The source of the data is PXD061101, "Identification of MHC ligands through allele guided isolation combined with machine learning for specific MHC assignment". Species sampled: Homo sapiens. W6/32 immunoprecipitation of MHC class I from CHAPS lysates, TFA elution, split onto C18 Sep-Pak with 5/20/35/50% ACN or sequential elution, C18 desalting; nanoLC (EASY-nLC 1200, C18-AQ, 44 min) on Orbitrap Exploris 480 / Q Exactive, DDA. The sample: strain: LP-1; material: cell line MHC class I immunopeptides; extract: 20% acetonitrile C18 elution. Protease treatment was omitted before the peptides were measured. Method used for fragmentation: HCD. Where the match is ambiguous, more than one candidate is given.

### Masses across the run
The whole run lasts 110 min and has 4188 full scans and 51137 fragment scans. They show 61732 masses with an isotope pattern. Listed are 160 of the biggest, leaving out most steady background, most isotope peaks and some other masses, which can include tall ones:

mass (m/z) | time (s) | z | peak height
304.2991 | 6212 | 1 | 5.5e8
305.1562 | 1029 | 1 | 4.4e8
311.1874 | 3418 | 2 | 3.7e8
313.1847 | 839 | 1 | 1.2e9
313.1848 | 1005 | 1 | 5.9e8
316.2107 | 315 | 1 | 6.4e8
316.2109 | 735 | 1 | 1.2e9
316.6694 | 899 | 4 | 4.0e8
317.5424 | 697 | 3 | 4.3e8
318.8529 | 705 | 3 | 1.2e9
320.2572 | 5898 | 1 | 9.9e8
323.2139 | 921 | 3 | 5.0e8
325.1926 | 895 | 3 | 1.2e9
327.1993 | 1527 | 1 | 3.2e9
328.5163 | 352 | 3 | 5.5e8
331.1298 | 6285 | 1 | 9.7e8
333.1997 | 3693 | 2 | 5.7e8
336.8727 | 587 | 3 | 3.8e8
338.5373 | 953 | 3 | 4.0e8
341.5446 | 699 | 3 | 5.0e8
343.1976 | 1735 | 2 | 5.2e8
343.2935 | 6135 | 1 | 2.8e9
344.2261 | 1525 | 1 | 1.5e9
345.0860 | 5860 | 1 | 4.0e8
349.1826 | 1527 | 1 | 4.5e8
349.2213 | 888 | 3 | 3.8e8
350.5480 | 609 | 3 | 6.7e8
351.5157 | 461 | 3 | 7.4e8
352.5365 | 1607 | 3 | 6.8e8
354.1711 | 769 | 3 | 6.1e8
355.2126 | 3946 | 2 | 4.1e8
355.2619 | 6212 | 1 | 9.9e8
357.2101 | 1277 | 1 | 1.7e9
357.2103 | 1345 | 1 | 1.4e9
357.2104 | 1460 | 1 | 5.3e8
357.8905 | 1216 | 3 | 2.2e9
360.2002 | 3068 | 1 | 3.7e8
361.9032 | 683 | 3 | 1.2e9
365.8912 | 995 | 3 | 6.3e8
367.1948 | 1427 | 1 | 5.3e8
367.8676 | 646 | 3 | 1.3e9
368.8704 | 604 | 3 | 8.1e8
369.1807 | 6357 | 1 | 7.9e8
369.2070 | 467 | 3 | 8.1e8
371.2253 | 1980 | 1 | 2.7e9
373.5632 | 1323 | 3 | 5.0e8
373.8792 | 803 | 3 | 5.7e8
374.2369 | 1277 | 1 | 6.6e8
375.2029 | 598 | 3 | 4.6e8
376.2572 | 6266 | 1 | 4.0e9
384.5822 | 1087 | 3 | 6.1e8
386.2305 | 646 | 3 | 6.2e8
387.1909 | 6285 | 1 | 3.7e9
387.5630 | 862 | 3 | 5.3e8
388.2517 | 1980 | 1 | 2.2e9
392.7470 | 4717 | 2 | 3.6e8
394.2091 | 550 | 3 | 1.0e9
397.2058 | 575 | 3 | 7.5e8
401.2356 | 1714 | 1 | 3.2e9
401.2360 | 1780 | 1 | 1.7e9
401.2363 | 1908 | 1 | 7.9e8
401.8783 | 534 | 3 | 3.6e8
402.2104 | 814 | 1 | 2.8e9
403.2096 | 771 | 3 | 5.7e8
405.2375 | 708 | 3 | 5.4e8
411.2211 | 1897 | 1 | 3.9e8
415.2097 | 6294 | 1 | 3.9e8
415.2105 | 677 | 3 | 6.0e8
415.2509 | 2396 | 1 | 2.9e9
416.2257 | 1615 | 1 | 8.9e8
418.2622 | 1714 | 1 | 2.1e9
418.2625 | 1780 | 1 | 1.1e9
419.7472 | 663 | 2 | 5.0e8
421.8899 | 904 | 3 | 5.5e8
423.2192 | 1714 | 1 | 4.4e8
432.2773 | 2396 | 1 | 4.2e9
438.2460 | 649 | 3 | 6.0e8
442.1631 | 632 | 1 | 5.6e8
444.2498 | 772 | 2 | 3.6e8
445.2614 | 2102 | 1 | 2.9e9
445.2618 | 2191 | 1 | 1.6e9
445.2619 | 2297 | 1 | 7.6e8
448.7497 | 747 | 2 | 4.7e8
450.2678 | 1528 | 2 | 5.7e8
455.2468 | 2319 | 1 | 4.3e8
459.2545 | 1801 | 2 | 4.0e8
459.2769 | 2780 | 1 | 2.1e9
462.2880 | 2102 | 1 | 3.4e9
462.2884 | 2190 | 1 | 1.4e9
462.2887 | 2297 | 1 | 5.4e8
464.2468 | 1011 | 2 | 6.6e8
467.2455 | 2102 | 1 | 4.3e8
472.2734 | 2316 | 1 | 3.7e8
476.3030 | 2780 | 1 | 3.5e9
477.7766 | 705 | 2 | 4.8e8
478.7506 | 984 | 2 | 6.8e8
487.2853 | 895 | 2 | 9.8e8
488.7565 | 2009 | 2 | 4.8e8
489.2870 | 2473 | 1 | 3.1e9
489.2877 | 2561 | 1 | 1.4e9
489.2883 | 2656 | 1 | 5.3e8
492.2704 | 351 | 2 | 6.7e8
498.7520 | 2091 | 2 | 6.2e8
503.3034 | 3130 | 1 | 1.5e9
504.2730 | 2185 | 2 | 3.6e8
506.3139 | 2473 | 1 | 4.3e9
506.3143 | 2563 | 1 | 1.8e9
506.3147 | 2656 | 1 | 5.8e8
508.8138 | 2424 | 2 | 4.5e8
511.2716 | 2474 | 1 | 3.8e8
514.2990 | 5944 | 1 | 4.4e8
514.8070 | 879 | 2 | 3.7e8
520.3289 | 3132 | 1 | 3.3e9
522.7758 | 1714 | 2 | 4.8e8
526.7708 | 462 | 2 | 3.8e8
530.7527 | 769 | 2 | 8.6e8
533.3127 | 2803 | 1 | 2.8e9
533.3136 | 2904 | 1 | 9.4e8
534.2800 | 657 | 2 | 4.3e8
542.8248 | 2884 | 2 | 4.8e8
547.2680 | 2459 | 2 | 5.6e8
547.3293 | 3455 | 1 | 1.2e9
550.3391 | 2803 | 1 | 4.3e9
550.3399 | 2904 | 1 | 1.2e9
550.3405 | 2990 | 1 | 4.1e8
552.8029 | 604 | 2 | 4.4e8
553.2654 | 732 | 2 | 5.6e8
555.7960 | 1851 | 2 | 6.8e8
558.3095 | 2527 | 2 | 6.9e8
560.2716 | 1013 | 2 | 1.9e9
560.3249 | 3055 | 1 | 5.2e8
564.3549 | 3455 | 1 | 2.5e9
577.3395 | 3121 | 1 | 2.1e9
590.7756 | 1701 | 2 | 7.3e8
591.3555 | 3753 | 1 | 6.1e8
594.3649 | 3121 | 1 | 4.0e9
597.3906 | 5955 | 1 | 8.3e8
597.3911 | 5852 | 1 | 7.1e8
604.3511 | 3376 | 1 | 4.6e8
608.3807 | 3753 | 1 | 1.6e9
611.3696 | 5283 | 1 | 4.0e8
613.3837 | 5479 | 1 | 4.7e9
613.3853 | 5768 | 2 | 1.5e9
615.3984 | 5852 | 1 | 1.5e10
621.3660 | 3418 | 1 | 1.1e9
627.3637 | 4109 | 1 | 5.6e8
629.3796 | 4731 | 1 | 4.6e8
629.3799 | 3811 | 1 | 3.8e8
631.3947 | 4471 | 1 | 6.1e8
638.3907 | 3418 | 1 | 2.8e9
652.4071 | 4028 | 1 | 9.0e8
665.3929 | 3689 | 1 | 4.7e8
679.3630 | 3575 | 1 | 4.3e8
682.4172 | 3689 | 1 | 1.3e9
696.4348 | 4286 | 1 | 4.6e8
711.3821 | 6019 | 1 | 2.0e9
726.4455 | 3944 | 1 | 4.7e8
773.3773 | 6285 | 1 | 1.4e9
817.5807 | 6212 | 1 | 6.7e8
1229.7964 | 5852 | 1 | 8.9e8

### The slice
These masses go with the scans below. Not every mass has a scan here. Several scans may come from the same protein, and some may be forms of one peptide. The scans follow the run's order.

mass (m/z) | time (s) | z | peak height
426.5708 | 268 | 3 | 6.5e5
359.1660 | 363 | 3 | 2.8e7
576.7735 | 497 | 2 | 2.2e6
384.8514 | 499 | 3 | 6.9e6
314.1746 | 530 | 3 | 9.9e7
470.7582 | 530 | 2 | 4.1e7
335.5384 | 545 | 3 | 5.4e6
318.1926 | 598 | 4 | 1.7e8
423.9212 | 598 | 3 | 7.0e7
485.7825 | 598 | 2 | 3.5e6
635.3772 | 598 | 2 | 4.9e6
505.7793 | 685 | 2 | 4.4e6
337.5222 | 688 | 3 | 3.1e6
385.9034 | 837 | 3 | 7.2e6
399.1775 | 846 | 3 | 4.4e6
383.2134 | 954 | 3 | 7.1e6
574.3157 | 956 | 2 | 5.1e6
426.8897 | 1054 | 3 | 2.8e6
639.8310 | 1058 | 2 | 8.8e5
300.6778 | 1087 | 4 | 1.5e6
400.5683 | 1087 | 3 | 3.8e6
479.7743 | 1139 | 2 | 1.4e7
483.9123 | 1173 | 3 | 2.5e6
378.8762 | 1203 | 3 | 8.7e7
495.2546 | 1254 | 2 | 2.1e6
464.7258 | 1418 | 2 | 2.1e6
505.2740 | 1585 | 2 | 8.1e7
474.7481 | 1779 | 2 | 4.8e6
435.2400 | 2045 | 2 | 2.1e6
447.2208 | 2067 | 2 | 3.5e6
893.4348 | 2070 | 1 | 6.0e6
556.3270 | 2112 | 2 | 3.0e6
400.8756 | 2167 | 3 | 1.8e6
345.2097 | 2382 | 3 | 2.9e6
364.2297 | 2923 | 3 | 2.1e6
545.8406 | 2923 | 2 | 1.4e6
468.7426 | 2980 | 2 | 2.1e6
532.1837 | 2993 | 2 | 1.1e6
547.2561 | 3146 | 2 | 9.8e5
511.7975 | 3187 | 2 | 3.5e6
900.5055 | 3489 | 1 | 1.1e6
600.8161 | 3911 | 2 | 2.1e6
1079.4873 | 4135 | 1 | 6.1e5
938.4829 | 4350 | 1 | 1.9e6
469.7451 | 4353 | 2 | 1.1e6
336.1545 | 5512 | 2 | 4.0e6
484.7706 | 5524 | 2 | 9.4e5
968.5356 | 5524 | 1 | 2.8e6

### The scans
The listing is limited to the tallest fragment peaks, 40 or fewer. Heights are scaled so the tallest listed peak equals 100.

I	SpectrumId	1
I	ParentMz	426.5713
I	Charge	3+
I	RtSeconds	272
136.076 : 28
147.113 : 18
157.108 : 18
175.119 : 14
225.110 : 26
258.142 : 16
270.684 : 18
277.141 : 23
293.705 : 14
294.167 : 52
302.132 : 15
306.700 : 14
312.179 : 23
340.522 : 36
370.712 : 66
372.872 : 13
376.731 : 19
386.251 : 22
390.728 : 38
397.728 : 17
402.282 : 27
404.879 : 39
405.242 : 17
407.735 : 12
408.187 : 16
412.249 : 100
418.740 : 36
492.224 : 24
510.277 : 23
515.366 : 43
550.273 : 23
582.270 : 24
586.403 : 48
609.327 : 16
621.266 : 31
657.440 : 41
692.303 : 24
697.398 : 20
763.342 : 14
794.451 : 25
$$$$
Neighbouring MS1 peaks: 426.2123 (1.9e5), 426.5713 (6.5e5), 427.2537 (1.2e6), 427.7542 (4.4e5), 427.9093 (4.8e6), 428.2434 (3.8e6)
Fragment matches: y1+ (147.11); y5++ (293.71); b5-H2O++ (302.13); y3+ (402.28); b4+ (492.22); y4+ (515.37); y5+ (586.40); b5+ (621.27); y6+ (657.44); b6+ (692.30); b7+ (763.34)
ID: RTM[+15.9949]SEAALVRK
P(correct): 0.99
Protein: Ras association domain-containing protein 6 (RASSF6, Q6ZTQ3)

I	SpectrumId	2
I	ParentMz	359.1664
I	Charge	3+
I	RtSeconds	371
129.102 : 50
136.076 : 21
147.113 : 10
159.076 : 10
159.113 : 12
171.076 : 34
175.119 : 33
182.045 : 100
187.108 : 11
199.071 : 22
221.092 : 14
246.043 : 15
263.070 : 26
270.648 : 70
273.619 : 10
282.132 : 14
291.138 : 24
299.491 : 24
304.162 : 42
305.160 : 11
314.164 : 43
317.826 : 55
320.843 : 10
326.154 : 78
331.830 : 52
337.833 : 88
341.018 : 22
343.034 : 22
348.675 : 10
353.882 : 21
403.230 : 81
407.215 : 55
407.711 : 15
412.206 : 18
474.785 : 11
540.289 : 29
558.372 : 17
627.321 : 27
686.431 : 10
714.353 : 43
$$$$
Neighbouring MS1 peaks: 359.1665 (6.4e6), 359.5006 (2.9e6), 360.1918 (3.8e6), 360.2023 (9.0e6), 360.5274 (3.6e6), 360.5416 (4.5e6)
Fragment matches: y1+ (175.12); b2-CH4SO+ (199.07); b2+ (263.07); y4++ (270.65); y2+ (304.16); y5-H2O++ (305.16); y5++ (314.16); parent-CH4SO+++ (337.83); y6-H2O++ (348.68); y3+ (403.23); y7++ (407.22); y4+ (540.29); y5+ (627.32); y6+ (714.35)
ID: DM[+15.9949]VSSHVER
P(correct): 0.99
Protein: AFG2-interacting ribosome maturation factor (AIRIM, Q9NX04)

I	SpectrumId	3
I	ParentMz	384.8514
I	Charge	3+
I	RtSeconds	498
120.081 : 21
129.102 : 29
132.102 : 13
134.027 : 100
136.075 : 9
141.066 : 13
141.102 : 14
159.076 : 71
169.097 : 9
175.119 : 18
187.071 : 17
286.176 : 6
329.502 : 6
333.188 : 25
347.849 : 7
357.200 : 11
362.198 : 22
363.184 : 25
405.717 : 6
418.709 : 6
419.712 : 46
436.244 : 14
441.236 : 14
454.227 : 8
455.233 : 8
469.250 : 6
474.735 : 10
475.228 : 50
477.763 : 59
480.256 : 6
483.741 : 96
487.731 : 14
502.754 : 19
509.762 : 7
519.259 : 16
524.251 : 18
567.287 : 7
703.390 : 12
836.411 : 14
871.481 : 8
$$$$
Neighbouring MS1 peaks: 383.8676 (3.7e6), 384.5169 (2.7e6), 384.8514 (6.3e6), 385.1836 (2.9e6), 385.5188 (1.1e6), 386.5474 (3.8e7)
Fragment matches: immonium F (120.08); a2+ (159.08); y1+ (175.12); b2+ (187.07); y3+ (333.19); y6++ (362.20); y7++ (419.71); y8-H2O++ (474.74); y8-NH3++ (475.23); y4+ (480.26); y8++ (483.74); y9++ (519.26); y5+ (567.29)
ID: DAQDRSFGTR
P(correct): 0.99
Protein: 182 kDa tankyrase-1-binding protein (TNKS1BP1, Q9C0C2)

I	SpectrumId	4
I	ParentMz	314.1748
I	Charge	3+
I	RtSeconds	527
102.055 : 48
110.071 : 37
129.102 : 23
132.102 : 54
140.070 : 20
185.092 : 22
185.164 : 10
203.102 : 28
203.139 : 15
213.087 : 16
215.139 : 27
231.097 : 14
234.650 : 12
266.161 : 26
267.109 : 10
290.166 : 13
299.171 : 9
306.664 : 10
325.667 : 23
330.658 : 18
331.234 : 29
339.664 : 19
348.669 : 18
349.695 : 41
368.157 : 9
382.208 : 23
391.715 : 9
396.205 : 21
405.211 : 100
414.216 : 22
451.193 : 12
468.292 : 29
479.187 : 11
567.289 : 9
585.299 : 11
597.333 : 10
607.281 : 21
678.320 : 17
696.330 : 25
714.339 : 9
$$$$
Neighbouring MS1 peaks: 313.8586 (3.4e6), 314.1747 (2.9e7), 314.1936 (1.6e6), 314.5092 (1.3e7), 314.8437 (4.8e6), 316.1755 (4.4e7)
Fragment matches: immonium E (102.06); immonium H (110.07); y1+ (132.10); internal-ET-CO (203.10); y2+ (203.14); internal-ET-H2O (213.09); a2+ (215.14); internal-ET (231.10); y4++ (234.65); internal-HK (266.16); internal-EH (267.11); y5-H2O++ (290.17); y5++ (299.17); y3+ (331.23); y6++ (349.70); internal-TEH (368.16); b7-H2O++ (396.21); b7++ (405.21); y7++ (414.22); y4+ (468.29); y5+ (597.33)
ID: LETEHKAL
P(correct): 0.99
Protein: Dolichyl-diphosphooligosaccharide--protein glycosyltransferase subunit 1 (RPN1, P04843)

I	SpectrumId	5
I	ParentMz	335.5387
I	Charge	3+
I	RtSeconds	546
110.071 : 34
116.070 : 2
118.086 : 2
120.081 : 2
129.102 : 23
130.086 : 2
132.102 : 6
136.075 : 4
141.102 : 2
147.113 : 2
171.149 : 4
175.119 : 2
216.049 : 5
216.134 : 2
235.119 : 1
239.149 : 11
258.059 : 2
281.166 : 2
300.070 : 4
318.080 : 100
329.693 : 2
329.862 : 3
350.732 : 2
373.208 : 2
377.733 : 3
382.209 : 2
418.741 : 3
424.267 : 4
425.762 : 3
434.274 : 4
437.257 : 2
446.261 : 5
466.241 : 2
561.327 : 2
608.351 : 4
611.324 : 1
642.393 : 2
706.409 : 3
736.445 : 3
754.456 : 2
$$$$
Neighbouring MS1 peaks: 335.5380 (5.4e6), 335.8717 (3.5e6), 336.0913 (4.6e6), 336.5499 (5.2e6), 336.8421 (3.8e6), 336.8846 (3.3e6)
Fragment matches: immonium H (110.07); y1+ (132.10); b2+ (235.12); b5++ (281.17); b6++ (329.69); parent-NH3+++ (329.86); b7++ (373.21); internal-PRVA (424.27); y8-NH3++ (425.76); y8++ (434.27); b8++ (437.26); b5+ (561.33); internal-PRVAPS (608.35)
ID: HPRVAPSKL
P(correct): 0.99
Protein: Negative elongation factor B (NELFB, Q8WX92)

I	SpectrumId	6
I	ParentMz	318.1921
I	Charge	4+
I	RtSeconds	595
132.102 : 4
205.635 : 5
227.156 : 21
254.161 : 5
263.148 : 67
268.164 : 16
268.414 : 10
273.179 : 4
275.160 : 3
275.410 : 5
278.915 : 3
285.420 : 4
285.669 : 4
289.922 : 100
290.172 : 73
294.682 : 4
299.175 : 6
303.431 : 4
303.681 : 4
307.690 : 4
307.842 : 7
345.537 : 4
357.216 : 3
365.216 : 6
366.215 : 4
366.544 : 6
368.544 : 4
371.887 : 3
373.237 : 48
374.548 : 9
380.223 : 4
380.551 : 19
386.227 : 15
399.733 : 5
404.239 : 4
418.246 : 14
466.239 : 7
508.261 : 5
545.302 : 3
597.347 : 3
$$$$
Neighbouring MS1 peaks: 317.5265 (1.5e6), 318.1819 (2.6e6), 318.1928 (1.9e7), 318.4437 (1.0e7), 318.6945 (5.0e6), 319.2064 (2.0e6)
Fragment matches: y1+ (132.10); b3++ (205.64); b2+ (254.16); b4++ (263.15); y9+++ (371.89); y6++ (373.24); b9+++ (380.22); b4-NH3+ (508.26)
ID: RPRDTRRISL
P(correct): 0.95
Protein: Piezo-type mechanosensitive ion channel component 1 (PIEZO1, Q92508)

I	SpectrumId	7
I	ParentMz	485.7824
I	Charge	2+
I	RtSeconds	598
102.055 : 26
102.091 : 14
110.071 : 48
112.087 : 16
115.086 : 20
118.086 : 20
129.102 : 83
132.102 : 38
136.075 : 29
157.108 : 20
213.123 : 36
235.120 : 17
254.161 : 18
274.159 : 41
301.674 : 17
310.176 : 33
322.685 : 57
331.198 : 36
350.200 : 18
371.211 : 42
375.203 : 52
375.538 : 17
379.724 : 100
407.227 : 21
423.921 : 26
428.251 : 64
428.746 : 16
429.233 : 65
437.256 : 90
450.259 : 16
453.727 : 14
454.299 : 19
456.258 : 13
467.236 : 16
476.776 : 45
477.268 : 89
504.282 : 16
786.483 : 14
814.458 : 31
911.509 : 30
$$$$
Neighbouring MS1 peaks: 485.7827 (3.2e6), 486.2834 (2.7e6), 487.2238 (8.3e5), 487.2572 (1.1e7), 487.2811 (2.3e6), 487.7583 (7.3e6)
Fragment matches: immonium R-NH3 (112.09); y2+ (213.12); b2+ (254.16); b5-NH3++ (274.16); y3+ (310.18); b6-NH3++ (322.69); b6++ (331.20); b7-NH3++ (371.21); b7++ (379.72); y4+ (407.23); b8++ (428.25); b4-NH3+ (450.26); parent-H2O++ (476.78); parent-NH3++ (477.27); y5+ (504.28); y8+ (814.46)
ID: RPRGPPPPP
P(correct): 0.75
Other candidates: RRGPPPPPP (prob. 0.15); PRRGPPPPP (prob. 0.05)
Protein: Splicing factor 3B subunit 2 (SF3B2, Q13435), if the peptide is right

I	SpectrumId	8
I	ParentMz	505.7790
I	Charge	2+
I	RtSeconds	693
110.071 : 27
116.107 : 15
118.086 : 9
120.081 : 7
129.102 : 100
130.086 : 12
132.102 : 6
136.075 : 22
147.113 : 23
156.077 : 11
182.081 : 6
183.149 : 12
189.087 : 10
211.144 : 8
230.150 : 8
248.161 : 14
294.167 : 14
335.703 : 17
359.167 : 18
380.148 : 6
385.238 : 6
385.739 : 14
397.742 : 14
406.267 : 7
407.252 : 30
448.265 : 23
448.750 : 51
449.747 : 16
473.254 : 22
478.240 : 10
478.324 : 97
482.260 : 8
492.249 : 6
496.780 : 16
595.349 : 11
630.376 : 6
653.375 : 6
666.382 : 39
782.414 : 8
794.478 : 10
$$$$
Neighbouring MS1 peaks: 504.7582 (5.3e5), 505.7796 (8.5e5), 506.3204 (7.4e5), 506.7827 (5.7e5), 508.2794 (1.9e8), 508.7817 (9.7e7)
Fragment matches: y1-H2O+ (129.10); y1-NH3+ (130.09); immonium Y (136.08); y1+ (147.11); a2+ (189.09); y2-H2O+ (230.15); y2+ (248.16); y7++ (397.74); y8++ (448.27); y4+ (482.26); y5+ (595.35); y6+ (666.38); y7+ (794.48)
ID: DTKALYATK
P(correct): 0.99
Protein: Serine/threonine-protein kinase LATS1 (LATS1, O95835)

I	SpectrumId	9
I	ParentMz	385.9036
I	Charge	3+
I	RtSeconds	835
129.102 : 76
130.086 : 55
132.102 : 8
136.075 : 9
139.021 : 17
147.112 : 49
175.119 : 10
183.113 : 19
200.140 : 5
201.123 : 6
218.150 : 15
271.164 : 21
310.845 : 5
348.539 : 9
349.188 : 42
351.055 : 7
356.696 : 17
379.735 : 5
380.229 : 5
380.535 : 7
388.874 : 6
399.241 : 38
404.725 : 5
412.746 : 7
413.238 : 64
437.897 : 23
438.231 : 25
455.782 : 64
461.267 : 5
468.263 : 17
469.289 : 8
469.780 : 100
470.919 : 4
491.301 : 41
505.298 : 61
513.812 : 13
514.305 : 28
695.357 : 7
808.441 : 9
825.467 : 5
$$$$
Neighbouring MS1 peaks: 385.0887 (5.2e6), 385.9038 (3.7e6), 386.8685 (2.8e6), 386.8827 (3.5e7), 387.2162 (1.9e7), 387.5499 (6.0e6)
Fragment matches: y1-H2O+ (129.10); y1-NH3+ (130.09); y1+ (147.11); y2-H2O+ (200.14); y2-NH3+ (201.12); y2+ (218.15); b4++ (271.16); b6++ (356.70); parent-NH3+++ (380.23); b7-NH3++ (404.73); b7++ (413.24); b8-NH3++ (461.27); b8++ (469.78); b9++ (505.30); b6-NH3+ (695.36); b7-NH3+ (808.44); b7+ (825.47)
ID: RLRDNGLLAK
P(correct): 0.99
Protein: Ornithine aminotransferase, mitochondrial (OAT, P04181)

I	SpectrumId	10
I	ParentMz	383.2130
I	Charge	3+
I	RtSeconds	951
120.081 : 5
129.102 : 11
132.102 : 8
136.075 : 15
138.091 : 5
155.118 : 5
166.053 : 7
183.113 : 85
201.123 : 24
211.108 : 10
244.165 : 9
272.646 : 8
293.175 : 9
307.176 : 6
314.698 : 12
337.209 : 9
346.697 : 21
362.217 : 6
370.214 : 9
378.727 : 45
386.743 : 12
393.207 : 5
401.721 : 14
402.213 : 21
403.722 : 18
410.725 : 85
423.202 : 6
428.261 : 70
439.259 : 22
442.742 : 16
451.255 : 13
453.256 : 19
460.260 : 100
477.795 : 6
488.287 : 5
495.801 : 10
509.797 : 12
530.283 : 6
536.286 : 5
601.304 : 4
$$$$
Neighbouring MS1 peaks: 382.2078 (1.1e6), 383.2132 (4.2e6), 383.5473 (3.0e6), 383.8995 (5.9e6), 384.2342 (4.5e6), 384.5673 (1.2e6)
Fragment matches: y1+ (166.05); a2+ (201.12); b2-H2O+ (211.11); y7+++ (307.18); y5-CH4SO++ (314.70); y5++ (346.70); y6-CH4SO++ (378.73); y6-H2O++ (401.72); y6-NH3++ (402.21); y6++ (410.73); y3+ (423.20); y7-CH4SO++ (428.26); y7-H2O++ (451.26); y7++ (460.26); y8-CH4SO++ (477.80); y8++ (509.80); y4+ (536.29)
ID: EVVQRLTRM[+15.9949]
P(correct): 0.99
Protein: Negative elongation factor B (NELFB, Q8WX92)

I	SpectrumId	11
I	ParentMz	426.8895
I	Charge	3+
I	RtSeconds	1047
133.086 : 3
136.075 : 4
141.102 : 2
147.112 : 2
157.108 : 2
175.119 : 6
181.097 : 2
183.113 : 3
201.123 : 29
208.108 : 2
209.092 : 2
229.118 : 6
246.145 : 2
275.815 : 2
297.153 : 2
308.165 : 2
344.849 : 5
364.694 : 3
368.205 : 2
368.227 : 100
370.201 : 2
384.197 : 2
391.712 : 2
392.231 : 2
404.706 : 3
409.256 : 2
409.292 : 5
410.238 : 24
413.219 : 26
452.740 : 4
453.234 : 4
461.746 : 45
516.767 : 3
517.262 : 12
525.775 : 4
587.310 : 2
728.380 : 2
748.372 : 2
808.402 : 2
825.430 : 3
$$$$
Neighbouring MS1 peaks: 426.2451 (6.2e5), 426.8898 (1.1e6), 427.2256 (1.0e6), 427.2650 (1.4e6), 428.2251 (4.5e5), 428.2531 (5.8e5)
Fragment matches: y1-H2O+ (157.11); y1+ (175.12); a2+ (201.12); b2+ (229.12); y9+++ (308.17); y7++ (364.69); internal-GPGR (368.21); y8-NH3++ (404.71); y8++ (413.22); y9-H2O++ (452.74); y9-NH3++ (453.23); y9++ (461.75); y10-H2O++ (516.77); y10-NH3++ (517.26); y10++ (525.78); y7+ (728.38); y8-NH3+ (808.40); y8+ (825.43)
ID: DLQPPGGPGRER
P(correct): 0.90
Protein: Mitogen-activated protein kinase kinase kinase 11 (MAP3K11, Q16584)

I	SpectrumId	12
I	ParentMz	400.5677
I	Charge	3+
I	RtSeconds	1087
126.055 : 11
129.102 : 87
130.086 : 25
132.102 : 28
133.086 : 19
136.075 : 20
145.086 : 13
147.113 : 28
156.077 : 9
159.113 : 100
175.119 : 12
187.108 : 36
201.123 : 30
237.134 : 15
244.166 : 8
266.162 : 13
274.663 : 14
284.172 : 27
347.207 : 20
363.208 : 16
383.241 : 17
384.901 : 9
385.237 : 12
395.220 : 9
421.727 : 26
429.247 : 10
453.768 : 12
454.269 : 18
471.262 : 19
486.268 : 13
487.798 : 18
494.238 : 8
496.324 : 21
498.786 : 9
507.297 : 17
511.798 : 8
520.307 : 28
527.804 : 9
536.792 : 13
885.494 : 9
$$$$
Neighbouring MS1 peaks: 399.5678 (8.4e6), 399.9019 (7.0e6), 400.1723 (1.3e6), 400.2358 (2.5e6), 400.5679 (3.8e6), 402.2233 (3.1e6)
Fragment matches: y1-H2O+ (129.10); y1-NH3+ (130.09); y1+ (147.11); a2+ (159.11); b2+ (187.11); y2-H2O+ (266.16); y2+ (284.17); y3+ (383.24); b4+ (429.25); y4+ (496.32); y8-NH3++ (498.79); y8++ (507.30); y7+ (885.49)
ID: SVKNFQIVHK
P(correct): 0.99
Protein: Tubby-related protein 3 (TULP3, O75386)

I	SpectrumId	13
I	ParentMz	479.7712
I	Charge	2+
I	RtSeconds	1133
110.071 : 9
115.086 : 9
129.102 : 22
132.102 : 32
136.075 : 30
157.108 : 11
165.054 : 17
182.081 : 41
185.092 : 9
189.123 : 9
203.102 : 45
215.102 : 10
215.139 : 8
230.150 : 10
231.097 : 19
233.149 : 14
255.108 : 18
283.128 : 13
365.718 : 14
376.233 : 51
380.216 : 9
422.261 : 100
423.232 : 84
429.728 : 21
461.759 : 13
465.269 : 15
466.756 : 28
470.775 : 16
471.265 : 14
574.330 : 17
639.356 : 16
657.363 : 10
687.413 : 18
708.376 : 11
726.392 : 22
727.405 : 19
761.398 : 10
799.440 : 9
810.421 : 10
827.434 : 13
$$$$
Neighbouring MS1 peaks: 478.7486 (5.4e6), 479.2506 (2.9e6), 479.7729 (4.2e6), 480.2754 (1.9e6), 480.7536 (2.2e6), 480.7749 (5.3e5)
Fragment matches: y1+ (132.10); y2-H2O+ (215.14); y2+ (233.15); b6+ (639.36); b7-H2O+ (708.38); b7+ (726.39); a8+ (799.44); b8+ (827.43)
ID: RPITNGSTL
P(correct): 0.75
Protein: Bromodomain and WD repeat-containing protein 1 (BRWD1, Q9NSI6), if the peptide is right

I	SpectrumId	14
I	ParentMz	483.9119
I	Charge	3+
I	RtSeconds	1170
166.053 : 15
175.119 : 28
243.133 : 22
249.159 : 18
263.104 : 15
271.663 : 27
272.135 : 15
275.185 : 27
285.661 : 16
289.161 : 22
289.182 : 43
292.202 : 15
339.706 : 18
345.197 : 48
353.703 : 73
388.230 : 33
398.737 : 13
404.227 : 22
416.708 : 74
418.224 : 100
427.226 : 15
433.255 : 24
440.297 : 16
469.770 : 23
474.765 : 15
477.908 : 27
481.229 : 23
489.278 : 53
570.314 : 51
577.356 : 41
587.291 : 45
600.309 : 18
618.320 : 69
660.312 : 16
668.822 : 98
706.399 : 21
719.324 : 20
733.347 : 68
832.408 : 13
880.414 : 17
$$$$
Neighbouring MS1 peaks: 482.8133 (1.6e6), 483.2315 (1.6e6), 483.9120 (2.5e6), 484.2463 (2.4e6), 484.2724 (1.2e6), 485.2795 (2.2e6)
Fragment matches: y1+ (175.12); a2+ (249.16); internal-FD (263.10); y2-NH3+ (272.14); b4++ (285.66); y2+ (289.16); y3+ (388.23); b6++ (416.71); b3+ (433.26); parent-H2O+++ (477.91); b7++ (481.23); y4+ (489.28); b4+ (570.31); y9++ (587.29); y5-H2O+ (600.31); y5+ (618.32); y10-NH3++ (660.31); y10++ (668.82); y6+ (733.35); b6+ (832.41); y7+ (880.41)
ID: LYRHFDETVNR
P(correct): 0.99
Protein: Dolichyl-diphosphooligosaccharide--protein glycosyltransferase subunit 1 (RPN1, P04843)

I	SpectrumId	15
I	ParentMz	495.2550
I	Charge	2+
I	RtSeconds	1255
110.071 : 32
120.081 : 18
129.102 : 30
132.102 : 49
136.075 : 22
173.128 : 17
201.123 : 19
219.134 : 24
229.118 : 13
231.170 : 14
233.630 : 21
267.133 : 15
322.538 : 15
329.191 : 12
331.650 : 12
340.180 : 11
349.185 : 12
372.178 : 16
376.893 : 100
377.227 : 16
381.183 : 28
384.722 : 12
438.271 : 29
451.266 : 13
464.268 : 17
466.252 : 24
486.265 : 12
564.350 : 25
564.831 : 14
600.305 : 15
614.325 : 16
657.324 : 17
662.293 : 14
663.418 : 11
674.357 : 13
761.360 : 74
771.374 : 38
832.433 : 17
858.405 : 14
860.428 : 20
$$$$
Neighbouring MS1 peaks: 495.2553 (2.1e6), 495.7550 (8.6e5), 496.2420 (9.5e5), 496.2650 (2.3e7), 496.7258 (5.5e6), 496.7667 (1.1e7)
Fragment matches: y1+ (132.10); y2-H2O+ (201.12); y2+ (219.13); b4+ (486.27); b5+ (600.31); b6+ (657.32); b7+ (771.37); b8+ (858.41)
ID: DRLTNGNSL
P(correct): 0.99
Protein: High affinity 3',5'-cyclic-AMP phosphodiesterase 7A (PDE7A, Q13946) (or a close relative)

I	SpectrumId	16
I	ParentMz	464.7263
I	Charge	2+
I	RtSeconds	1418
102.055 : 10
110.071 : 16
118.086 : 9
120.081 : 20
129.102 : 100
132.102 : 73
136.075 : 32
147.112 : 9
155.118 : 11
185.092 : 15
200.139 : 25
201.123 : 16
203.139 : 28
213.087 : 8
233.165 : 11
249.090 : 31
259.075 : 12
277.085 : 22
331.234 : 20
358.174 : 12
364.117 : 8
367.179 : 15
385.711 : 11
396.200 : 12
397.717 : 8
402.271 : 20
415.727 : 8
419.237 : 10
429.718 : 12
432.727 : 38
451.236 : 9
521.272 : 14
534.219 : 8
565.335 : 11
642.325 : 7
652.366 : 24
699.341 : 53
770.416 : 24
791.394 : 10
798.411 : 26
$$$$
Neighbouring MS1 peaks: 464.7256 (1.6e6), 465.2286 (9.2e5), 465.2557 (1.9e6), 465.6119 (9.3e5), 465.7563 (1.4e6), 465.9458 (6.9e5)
Fragment matches: immonium E (102.06); y1+ (132.10); immonium Y (136.08); y2+ (203.14); b2-CH4SO+ (213.09); a2+ (249.09); b2-H2O+ (259.08); b2+ (277.09); y3+ (331.23); b3+ (364.12); y4+ (402.27); parent-CH4SO++ (432.73); b5-CH4SO+ (534.22); y5+ (565.34); y6+ (652.37)
ID: M[+15.9949]ESYAKAL
P(correct): 0.99
Protein: T-complex protein 1 subunit beta (CCT2, P78371)

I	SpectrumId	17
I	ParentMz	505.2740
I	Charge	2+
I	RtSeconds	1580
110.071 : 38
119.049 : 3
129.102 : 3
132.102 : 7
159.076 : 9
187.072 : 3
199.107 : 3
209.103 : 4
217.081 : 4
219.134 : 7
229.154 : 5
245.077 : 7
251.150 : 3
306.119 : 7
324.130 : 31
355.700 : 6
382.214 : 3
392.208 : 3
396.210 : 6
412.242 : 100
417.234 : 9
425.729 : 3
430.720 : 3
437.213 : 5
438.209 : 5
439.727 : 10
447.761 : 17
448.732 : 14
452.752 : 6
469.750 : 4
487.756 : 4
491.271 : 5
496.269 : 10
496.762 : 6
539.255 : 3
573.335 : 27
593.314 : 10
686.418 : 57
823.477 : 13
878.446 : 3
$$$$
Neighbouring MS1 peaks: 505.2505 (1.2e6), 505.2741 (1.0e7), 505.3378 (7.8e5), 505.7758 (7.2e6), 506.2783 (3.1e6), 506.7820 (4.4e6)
Fragment matches: immonium H (110.07); y1+ (132.10); a2+ (159.08); b2+ (187.07); internal-PT (199.11); internal-AH (209.10); y2+ (219.13); internal-HL (251.15); b3-H2O+ (306.12); b3+ (324.13); b7++ (396.21); y7++ (412.24); y4+ (417.23); b8-H2O++ (430.72); b4+ (437.21); b8++ (439.73); y8++ (447.76); parent-H2O++ (496.27); parent-NH3++ (496.76); y5+ (573.34); b5+ (593.31); y6+ (686.42); y7+ (823.48); b8+ (878.45)
ID: DAHLRPTSL
P(correct): 0.99
Protein: 182 kDa tankyrase-1-binding protein (TNKS1BP1, Q9C0C2)

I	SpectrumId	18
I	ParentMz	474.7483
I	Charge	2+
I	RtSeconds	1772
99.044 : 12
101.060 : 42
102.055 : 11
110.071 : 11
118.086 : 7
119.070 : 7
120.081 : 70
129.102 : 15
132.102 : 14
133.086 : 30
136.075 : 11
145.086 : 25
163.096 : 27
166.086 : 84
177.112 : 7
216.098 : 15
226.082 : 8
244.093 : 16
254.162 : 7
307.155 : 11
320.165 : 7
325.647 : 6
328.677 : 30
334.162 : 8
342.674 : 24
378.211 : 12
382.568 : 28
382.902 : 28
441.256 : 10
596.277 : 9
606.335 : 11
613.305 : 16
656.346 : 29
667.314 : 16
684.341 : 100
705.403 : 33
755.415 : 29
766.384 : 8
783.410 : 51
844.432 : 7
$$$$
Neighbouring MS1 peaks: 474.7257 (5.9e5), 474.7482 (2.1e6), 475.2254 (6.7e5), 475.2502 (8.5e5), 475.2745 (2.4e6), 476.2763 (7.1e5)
Fragment matches: immonium E (102.06); immonium F (120.08); y1+ (166.09); a2+ (216.10); b2-H2O+ (226.08); b2+ (244.09); b5++ (307.16); b6-NH3++ (334.16); b6++ (342.67); internal-VRNA (441.26); b5-NH3+ (596.28); y5+ (606.34); b5+ (613.31); a6+ (656.35); b6-NH3+ (667.31); b6+ (684.34); y6+ (705.40); a7+ (755.42); b7-NH3+ (766.38); b7+ (783.41)
ID: NEVRNAVF
P(correct): 0.99
Protein: Iron-sulfur clusters transporter ABCB7, mitochondrial (ABCB7, O75027)

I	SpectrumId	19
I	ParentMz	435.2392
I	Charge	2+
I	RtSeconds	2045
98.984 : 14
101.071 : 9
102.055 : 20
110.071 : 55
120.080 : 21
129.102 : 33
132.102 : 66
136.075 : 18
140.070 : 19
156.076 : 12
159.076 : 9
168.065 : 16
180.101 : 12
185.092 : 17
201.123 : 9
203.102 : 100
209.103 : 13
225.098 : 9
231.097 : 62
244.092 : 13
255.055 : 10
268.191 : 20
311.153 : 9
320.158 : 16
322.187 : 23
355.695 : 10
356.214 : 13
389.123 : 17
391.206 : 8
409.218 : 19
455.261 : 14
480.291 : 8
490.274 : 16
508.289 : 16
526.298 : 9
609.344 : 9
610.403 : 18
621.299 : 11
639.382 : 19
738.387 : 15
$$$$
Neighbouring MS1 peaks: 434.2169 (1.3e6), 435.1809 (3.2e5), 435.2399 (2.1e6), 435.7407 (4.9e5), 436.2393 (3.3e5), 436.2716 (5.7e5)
Fragment matches: immonium E (102.06); immonium H (110.07); y1+ (132.10); a2+ (203.10); internal-AH (209.10); internal-HS (225.10); b2+ (231.10); b6-H2O++ (311.15); b6++ (320.16); internal-IAH (322.19); internal-IAHS (409.22); y4+ (455.26); y5-H2O+ (508.29); y5+ (526.30); b6-H2O+ (621.30); y6+ (639.38)
ID: TEIAHSVL
P(correct): 0.99
Protein: Peroxisomal 2,4-dienoyl-CoA reductase [(3E)-enoyl-CoA-producing] (DECR2, Q9NUI1)

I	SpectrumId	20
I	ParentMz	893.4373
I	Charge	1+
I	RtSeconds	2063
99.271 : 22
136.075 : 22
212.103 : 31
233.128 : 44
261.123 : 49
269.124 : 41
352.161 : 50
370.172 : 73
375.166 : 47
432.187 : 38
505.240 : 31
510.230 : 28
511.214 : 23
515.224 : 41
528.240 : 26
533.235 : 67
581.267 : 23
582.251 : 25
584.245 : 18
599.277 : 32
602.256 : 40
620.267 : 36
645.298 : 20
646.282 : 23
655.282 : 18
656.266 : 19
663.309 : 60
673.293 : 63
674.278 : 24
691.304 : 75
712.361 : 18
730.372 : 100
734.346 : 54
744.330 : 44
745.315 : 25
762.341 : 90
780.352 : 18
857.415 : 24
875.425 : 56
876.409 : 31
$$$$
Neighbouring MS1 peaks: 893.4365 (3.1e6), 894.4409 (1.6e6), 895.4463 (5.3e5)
Fragment matches: immonium Y (136.08); internal-PN (212.10); a2+ (233.13); b2+ (261.12); internal-PNG (269.12); internal-PNGT (370.17); b3+ (375.17); b4+ (432.19); a5+ (505.24); b5-H2O+ (515.22); internal-PNGTSA (528.24); b5+ (533.24); b6-H2O+ (602.26); b6+ (620.27); a7+ (663.31); b7-H2O+ (673.29); b7-NH3+ (674.28); b7+ (691.30); y8-H2O+ (712.36); y8+ (730.37); a8+ (734.35); b8-H2O+ (744.33); b8-NH3+ (745.32); b8+ (762.34); parent-H2O+ (875.43); parent-NH3+ (876.41)
ID: YPNGTSAAL
P(correct): 0.99
Protein: Cold shock domain-containing protein E1 (CSDE1, O75534)

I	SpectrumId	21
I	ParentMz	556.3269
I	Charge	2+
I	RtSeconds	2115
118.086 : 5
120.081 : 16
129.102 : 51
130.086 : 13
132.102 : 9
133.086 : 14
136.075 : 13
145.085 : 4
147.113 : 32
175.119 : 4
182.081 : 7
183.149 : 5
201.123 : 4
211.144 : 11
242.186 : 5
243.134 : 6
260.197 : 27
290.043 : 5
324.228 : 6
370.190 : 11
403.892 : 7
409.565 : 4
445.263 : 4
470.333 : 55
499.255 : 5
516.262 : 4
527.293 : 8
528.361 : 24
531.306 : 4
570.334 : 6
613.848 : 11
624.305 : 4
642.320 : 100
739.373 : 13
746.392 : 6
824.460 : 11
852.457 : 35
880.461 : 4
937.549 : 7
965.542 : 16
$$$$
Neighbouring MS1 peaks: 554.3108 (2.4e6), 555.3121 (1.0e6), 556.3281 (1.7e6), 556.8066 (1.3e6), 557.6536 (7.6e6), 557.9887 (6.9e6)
Fragment matches: y1-H2O+ (129.10); y1-NH3+ (130.09); y1+ (147.11); internal-PL-CO (183.15); internal-PL (211.14); y2-H2O+ (242.19); y2+ (260.20); internal-PLL (324.23); b7++ (370.19); y4+ (470.33); b5+ (527.29); b6-H2O+ (624.31); b6+ (642.32); b7+ (739.37); a8+ (824.46); b8+ (852.46); a9+ (937.55); b9+ (965.54)
ID: ALRADDPLLK
P(correct): 0.99
Protein: m7GpppX diphosphatase (DCPS, Q96C86)

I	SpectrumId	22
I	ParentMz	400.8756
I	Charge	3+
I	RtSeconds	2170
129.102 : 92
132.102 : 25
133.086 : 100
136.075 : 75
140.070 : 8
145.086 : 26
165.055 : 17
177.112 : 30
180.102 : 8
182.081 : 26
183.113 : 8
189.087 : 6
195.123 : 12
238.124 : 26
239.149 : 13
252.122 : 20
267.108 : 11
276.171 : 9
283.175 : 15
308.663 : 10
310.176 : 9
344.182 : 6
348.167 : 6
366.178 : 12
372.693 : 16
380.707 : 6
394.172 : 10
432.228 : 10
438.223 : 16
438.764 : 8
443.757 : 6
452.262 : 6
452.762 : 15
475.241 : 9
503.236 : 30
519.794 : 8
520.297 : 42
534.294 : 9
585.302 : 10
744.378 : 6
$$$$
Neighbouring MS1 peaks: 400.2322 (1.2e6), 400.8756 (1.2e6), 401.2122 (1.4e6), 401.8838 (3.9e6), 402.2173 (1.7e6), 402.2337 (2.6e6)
Fragment matches: immonium Y (136.08); y1+ (182.08); b4++ (252.12); b2+ (267.11); b5++ (308.66); y2+ (310.18); b6++ (344.18); b3-H2O+ (348.17); b3+ (366.18); b7++ (372.69); a4+ (475.24); b4+ (503.24); y5+ (585.30); b7+ (744.38)
ID: HEVHLAGFKY
P(correct): 0.99
Protein: Type 2 lactosamine alpha-2,3-sialyltransferase (ST3GAL6, Q9Y274)

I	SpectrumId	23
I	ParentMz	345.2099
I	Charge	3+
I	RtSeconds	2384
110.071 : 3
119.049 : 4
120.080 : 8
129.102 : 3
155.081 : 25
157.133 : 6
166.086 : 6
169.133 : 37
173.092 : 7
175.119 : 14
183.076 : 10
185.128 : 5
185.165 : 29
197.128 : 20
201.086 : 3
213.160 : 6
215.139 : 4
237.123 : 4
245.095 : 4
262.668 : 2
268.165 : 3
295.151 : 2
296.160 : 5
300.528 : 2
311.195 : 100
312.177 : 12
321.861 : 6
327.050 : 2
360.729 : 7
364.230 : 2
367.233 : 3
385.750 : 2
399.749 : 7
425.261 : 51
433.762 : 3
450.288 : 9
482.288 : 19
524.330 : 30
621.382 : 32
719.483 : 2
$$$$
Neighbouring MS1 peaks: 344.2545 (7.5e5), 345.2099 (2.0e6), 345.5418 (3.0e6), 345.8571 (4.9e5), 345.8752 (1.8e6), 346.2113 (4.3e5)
Fragment matches: immonium H (110.07); internal-AL-CO (157.13); internal-VP-CO (169.13); a2+ (173.09); y1+ (175.12); b2-H2O+ (183.08); internal-AL (185.13); internal-LV-CO (185.17); internal-VP (197.13); b2+ (201.09); internal-LV (213.16); y4++ (262.67); y2-NH3+ (295.15); b3-H2O+ (296.16); y5++ (311.20); y2+ (312.18); y6++ (360.73); y3+ (425.26); y4+ (524.33); y5+ (621.38)
ID: EALVPVIHR
P(correct): 0.99
Protein: Mitogen-activated protein kinase kinase kinase 11 (MAP3K11, Q16584)

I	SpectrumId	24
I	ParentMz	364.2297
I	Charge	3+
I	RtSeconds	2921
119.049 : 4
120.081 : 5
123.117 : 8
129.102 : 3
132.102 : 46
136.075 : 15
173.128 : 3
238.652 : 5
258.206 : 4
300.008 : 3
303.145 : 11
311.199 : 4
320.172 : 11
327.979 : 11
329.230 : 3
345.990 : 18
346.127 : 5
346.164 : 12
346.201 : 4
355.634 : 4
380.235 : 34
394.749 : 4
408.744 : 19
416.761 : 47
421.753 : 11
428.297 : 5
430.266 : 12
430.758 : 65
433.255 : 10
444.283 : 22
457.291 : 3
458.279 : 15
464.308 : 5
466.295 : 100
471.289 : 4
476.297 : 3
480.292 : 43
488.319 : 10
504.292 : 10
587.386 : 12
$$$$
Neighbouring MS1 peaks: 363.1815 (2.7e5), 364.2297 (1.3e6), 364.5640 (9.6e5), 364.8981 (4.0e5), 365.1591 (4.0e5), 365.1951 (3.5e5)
Fragment matches: y1+ (132.10); immonium Y (136.08); b2-NH3+ (303.15); b2+ (320.17); b6++ (380.24); b7-H2O++ (421.75); b7++ (430.76); b3+ (433.26); y8++ (464.31); y4-NH3+ (471.29); a4+ (476.30); b8++ (480.29); y4+ (488.32); b4+ (504.29); y5+ (587.39)
ID: YRLAVRTVI
P(correct): 0.99
Protein: Large ribosomal subunit protein bL20m (MRPL20, Q9BYC9)

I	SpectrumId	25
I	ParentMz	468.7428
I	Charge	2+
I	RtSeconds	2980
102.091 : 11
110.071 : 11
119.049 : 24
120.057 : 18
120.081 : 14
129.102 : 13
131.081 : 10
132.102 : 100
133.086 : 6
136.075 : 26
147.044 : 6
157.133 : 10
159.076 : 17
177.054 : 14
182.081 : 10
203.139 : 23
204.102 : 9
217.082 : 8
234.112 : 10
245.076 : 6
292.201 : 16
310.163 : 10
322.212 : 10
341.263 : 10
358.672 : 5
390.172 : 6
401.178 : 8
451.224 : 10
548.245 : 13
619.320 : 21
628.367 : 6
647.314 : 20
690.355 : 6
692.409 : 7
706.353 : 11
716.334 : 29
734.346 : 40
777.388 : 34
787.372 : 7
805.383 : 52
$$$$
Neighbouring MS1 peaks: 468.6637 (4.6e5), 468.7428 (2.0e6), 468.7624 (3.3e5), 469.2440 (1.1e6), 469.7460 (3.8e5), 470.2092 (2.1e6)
Fragment matches: immonium F (120.08); internal-SA-CO (131.08); y1+ (132.10); internal-SA (159.08); y2+ (203.14); a2+ (217.08); b2+ (245.08); b6-H2O++ (358.67); b3+ (401.18); b4+ (548.25); a5+ (619.32); b5+ (647.31); y6+ (692.41); a6+ (706.35); b6-H2O+ (716.33); b6+ (734.35); a7+ (777.39); b7-H2O+ (787.37); b7+ (805.38)
ID: DERFVSAI
P(correct): 0.99
Protein: Lysosome membrane protein 2 (SCARB2, Q14108)

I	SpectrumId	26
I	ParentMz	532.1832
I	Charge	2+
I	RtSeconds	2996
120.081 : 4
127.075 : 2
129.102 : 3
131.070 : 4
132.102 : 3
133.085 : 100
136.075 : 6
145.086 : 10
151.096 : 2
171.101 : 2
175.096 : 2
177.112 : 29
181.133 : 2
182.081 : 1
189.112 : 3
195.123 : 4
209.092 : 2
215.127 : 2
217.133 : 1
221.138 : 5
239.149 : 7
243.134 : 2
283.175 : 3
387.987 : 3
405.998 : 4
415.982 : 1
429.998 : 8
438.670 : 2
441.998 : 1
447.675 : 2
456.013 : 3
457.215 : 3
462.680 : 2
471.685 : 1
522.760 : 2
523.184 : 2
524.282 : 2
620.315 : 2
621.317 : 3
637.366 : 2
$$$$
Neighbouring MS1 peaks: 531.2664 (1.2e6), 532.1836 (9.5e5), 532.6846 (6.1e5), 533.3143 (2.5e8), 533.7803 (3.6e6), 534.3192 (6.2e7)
Fragment matches: nothing assigned
ID: unidentified

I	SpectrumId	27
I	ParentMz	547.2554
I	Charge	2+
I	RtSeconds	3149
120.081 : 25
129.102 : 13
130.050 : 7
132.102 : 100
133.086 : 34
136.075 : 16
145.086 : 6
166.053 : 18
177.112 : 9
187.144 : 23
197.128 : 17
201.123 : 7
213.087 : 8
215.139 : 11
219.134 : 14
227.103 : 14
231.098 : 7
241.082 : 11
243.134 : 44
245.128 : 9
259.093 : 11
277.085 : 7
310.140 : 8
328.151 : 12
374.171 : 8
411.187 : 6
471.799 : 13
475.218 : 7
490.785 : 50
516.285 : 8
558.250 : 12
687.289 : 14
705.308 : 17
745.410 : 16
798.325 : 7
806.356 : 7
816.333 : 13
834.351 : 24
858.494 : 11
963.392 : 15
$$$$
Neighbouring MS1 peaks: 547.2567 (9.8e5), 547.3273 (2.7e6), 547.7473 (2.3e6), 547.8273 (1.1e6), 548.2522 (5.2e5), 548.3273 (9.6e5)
Fragment matches: immonium F (120.08); y1+ (132.10); a2+ (215.14); b2+ (243.13); b4-H2O+ (411.19); b5+ (558.25); b6-H2O+ (687.29); b6+ (705.31); b7-NH3+ (816.33); y7-NH3+ (834.35)
ID: ELEGEFQEL
P(correct): 0.75
Other candidates: SLSAGSDSEQL (prob. 0.15)
Protein: Transmembrane protein 120B (TMEM120B, A0PK00), if the peptide is right

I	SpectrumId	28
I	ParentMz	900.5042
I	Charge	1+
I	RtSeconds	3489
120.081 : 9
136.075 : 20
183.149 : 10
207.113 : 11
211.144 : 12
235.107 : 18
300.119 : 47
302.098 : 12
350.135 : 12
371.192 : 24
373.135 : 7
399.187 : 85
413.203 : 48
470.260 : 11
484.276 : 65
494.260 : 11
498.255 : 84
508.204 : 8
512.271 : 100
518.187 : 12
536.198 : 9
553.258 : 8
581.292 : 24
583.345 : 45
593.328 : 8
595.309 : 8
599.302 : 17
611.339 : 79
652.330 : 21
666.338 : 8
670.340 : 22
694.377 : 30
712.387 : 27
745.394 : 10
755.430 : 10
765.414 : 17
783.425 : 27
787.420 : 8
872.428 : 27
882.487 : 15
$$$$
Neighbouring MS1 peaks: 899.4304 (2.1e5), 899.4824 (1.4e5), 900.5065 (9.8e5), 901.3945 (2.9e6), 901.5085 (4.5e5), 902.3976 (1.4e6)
Fragment matches: a2+ (183.15); b2+ (211.14); internal-PSD (300.12); internal-PSDV (399.19); b4+ (413.20); a5+ (484.28); b5-H2O+ (494.26); internal-PSDVV (498.26); b5+ (512.27); a6+ (583.35); b6-H2O+ (593.33); internal-PSDVVT (599.30); b6+ (611.34); b7-H2O+ (694.38); b7+ (712.39); a8+ (755.43); b8-H2O+ (765.41); b8+ (783.43); y8+ (787.42); parent-H2O+ (882.49)
ID: LPSDVVTAV
P(correct): 0.99
Protein: Ornithine aminotransferase, mitochondrial (OAT, P04181)

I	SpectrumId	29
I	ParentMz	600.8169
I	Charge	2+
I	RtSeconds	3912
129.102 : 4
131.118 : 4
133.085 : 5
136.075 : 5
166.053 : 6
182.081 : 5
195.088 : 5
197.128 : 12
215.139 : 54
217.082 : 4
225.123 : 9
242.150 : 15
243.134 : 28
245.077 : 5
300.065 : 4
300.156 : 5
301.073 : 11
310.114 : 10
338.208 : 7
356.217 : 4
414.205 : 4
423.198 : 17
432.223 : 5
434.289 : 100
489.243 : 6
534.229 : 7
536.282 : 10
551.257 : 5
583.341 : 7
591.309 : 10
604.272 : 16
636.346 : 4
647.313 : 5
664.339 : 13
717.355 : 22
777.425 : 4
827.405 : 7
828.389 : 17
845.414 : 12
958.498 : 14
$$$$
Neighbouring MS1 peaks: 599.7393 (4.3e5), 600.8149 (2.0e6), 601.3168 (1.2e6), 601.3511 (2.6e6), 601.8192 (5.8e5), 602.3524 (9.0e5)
Fragment matches: immonium Y (136.08); y1+ (182.08); internal-GH (195.09); a2+ (215.14); b2-H2O+ (225.12); internal-IQ (242.15); b2+ (243.13); internal-DGH (310.11); b3-H2O+ (338.21); b3+ (356.22); y7-H2O++ (414.21); internal-IDGH (423.20); y3+ (432.22); y4+ (489.24); y5+ (604.27); y6+ (717.36); y7-H2O+ (827.41); y7-NH3+ (828.39); y7+ (845.41); y8+ (958.50)
ID: EIIQIDGHIY
P(correct): 0.99
Protein: Zinc finger protein 322 (ZNF322, Q6U7Q0)

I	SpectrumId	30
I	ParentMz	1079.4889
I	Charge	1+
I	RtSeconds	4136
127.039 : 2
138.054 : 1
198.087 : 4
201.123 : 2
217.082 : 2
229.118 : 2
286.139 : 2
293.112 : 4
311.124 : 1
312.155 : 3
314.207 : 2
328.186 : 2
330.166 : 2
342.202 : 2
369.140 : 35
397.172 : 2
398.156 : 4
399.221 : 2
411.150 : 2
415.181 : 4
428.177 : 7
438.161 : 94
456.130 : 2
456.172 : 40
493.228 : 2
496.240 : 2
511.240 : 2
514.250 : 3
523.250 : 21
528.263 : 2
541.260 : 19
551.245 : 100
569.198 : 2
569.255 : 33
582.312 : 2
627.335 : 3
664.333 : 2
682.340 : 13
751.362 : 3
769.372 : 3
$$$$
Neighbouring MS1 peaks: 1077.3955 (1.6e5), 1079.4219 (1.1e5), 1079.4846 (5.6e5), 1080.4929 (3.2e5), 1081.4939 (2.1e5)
Fragment matches: internal-SI (201.12); internal-SE (217.08); y2-H2O+ (293.11); y2+ (311.12); internal-ISE-H2O (312.16); internal-SII (314.21); internal-ISE (330.17); b3+ (369.14); y3+ (398.16); a4+ (428.18); b4-H2O+ (438.16); b4+ (456.17); y4-H2O+ (493.23); y4+ (511.24); a5+ (541.26); b5-H2O+ (551.25); b5+ (569.26); b6-H2O+ (664.33); b6+ (682.34); b7-H2O+ (751.36); b7+ (769.37)
ID: [-17.0265]-QEQSIISEY
P(correct): 0.99
Protein: RPA-interacting protein (RPAIN, Q86UA6)

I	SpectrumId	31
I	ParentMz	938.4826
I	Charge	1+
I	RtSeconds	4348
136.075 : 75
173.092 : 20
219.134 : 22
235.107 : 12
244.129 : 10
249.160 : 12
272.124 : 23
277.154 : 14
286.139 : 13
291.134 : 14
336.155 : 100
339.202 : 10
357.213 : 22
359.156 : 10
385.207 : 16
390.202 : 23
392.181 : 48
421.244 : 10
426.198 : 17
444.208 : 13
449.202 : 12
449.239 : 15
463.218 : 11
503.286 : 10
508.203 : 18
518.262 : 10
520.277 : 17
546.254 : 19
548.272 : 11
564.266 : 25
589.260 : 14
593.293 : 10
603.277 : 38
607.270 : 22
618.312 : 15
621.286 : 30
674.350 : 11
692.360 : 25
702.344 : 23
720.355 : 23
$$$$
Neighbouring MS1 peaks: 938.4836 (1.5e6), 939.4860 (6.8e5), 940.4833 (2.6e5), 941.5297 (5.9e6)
Fragment matches: immonium Y (136.08); b2+ (173.09); y2+ (219.13); internal-AY (235.11); internal-GVS (244.13); internal-YL-CO (249.16); internal-DGV (272.12); internal-YL (277.15); internal-LDG (286.14); b3+ (336.16); y4-H2O+ (357.21); internal-DGVS (359.16); internal-LDGV (385.21); internal-YLD (392.18); a4+ (421.24); internal-YLDG (449.20); b4+ (449.24); internal-AYLD (463.22); b5-H2O+ (546.25); b5+ (564.27); a6+ (593.29); b6-H2O+ (603.28); b6+ (621.29); a7+ (692.36); b7-H2O+ (702.34); b7+ (720.36)
ID: TAYLDGVSL
P(correct): 0.99
Protein: DNA damage-inducible transcript 4 protein (DDIT4, Q9NX09)

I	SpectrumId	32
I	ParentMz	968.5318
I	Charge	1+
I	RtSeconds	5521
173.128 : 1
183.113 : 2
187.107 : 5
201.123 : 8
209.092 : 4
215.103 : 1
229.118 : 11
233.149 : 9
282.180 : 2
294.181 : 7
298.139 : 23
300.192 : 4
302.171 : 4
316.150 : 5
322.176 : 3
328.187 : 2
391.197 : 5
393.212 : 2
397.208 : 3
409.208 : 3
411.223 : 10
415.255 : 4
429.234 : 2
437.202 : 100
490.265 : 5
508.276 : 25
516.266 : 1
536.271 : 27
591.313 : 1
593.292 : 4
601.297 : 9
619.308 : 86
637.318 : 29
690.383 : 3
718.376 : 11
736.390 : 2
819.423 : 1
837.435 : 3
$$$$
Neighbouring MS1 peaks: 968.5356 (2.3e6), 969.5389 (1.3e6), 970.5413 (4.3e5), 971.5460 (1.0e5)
Fragment matches: internal-VT-CO (173.13); internal-VT-H2O (183.11); internal-DV-CO (187.11); internal-VT (201.12); b2+ (209.09); internal-DV (215.10); internal-ID (229.12); y2+ (233.15); internal-VTV-H2O (282.18); a3+ (294.18); internal-DVT-H2O (298.14); internal-VTV (300.19); internal-TVT (302.17); internal-DVT (316.15); b3+ (322.18); internal-IDV (328.19); a4+ (409.21); y4-H2O+ (415.26); internal-IDVT (429.23); b4+ (437.20); a5+ (508.28); b5+ (536.27); b6-H2O+ (619.31); b6+ (637.32); b7-H2O+ (718.38); b7+ (736.39); b8-H2O+ (819.42); b8+ (837.44)
ID: [-17.0265]-QPIDVTVTL
P(correct): 0.99
Protein: Piezo-type mechanosensitive ion channel component 1 (PIEZO1, Q92508)

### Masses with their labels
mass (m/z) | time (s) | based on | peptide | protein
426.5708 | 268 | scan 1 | RTM[+15.9949]SEAALVRK | RASSF6
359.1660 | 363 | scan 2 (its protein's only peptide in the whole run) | DM[+15.9949]VSSHVER | AIRIM (rests on one peptide)
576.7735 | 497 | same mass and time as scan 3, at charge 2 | DAQDRSFGTR | TNKS1BP1
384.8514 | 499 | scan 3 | DAQDRSFGTR | TNKS1BP1
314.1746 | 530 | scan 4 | LETEHKAL | RPN1
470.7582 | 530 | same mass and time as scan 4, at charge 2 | LETEHKAL | RPN1
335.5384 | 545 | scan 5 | HPRVAPSKL | NELFB
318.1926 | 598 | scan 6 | RPRDTRRISL | PIEZO1
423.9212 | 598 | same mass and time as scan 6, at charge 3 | RPRDTRRISL | PIEZO1
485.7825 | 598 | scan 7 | RPRGPPPPP (uncertain) | SF3B2, if the peptide is right
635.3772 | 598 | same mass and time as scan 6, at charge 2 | RPRDTRRISL | PIEZO1
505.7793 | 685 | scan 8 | DTKALYATK | LATS1
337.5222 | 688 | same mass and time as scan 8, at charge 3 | DTKALYATK | LATS1
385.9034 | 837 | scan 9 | RLRDNGLLAK | OAT
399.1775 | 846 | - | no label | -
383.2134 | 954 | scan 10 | EVVQRLTRM[+15.9949] | NELFB
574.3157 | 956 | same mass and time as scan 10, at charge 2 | EVVQRLTRM[+15.9949] | NELFB
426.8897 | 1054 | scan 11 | DLQPPGGPGRER | MAP3K11
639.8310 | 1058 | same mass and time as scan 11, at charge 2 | DLQPPGGPGRER | MAP3K11
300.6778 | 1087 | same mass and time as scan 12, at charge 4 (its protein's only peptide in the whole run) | SVKNFQIVHK | TULP3 (rests on one peptide)
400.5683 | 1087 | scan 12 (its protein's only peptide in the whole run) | SVKNFQIVHK | TULP3 (rests on one peptide)
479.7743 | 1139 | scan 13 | RPITNGSTL (uncertain) | BRWD1, if the peptide is right
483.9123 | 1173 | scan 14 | LYRHFDETVNR | RPN1
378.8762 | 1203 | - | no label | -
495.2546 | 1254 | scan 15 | DRLTNGNSL | PDE7A (or a close relative)
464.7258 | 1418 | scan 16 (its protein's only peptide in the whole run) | M[+15.9949]ESYAKAL | CCT2 (rests on one peptide)
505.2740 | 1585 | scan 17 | DAHLRPTSL | TNKS1BP1
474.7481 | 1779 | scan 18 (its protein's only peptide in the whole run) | NEVRNAVF | ABCB7 (rests on one peptide)
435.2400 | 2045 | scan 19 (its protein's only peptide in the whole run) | TEIAHSVL | DECR2 (rests on one peptide)
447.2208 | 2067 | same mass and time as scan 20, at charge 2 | YPNGTSAAL | CSDE1
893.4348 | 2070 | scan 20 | YPNGTSAAL | CSDE1
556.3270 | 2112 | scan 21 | ALRADDPLLK | DCPS
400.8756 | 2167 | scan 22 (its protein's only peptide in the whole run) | HEVHLAGFKY | ST3GAL6 (rests on one peptide)
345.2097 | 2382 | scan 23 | EALVPVIHR | MAP3K11
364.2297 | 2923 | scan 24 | YRLAVRTVI | MRPL20
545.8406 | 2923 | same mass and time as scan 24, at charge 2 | YRLAVRTVI | MRPL20
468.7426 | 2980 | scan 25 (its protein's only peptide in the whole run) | DERFVSAI | SCARB2 (rests on one peptide)
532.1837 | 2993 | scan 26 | no label | -
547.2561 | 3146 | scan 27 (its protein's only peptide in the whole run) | ELEGEFQEL (uncertain) | TMEM120B, if the peptide is right (rests on one peptide)
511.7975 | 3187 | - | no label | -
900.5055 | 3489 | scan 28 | LPSDVVTAV | OAT
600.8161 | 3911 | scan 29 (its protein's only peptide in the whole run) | EIIQIDGHIY | ZNF322 (rests on one peptide)
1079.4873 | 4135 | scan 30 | [-17.0265]-QEQSIISEY | RPAIN
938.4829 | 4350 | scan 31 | TAYLDGVSL | DDIT4
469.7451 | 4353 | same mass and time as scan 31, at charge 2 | TAYLDGVSL | DDIT4
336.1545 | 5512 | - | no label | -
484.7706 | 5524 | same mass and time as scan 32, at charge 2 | [-17.0265]-QPIDVTVTL | PIEZO1
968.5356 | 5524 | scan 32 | [-17.0265]-QPIDVTVTL | PIEZO1

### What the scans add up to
- Scans 3 and 17: 2 peptides of 182 kDa tankyrase-1-binding protein (TNKS1BP1, Q9C0C2). These scans cover residues 415-423 and 971-980 of its 1729 residues.
- Scans 4 and 14: 2 peptides of Dolichyl-diphosphooligosaccharide--protein glycosyltransferase subunit 1 (RPN1, P04843). These scans cover residues 492-502 and 519-526 of its 607 residues.
- Scans 5 and 10: 2 peptides of Negative elongation factor B (NELFB, Q8WX92). These scans cover residues 199-207 and 512-520 of its 580 residues.
- Scans 6 and 32: 2 peptides of Piezo-type mechanosensitive ion channel component 1 (PIEZO1, Q92508). These scans cover residues 1862-1871 and 2206-2214 of its 2521 residues.
- Scans 9 and 28: 2 peptides of Ornithine aminotransferase, mitochondrial (OAT, P04181). These scans cover residues 363-371 and 396-405 of its 439 residues.
- Scans 11 and 23: 2 peptides of Mitogen-activated protein kinase kinase kinase 11 (MAP3K11, Q16584). These scans cover residues 232-240 and 660-671 of its 847 residues.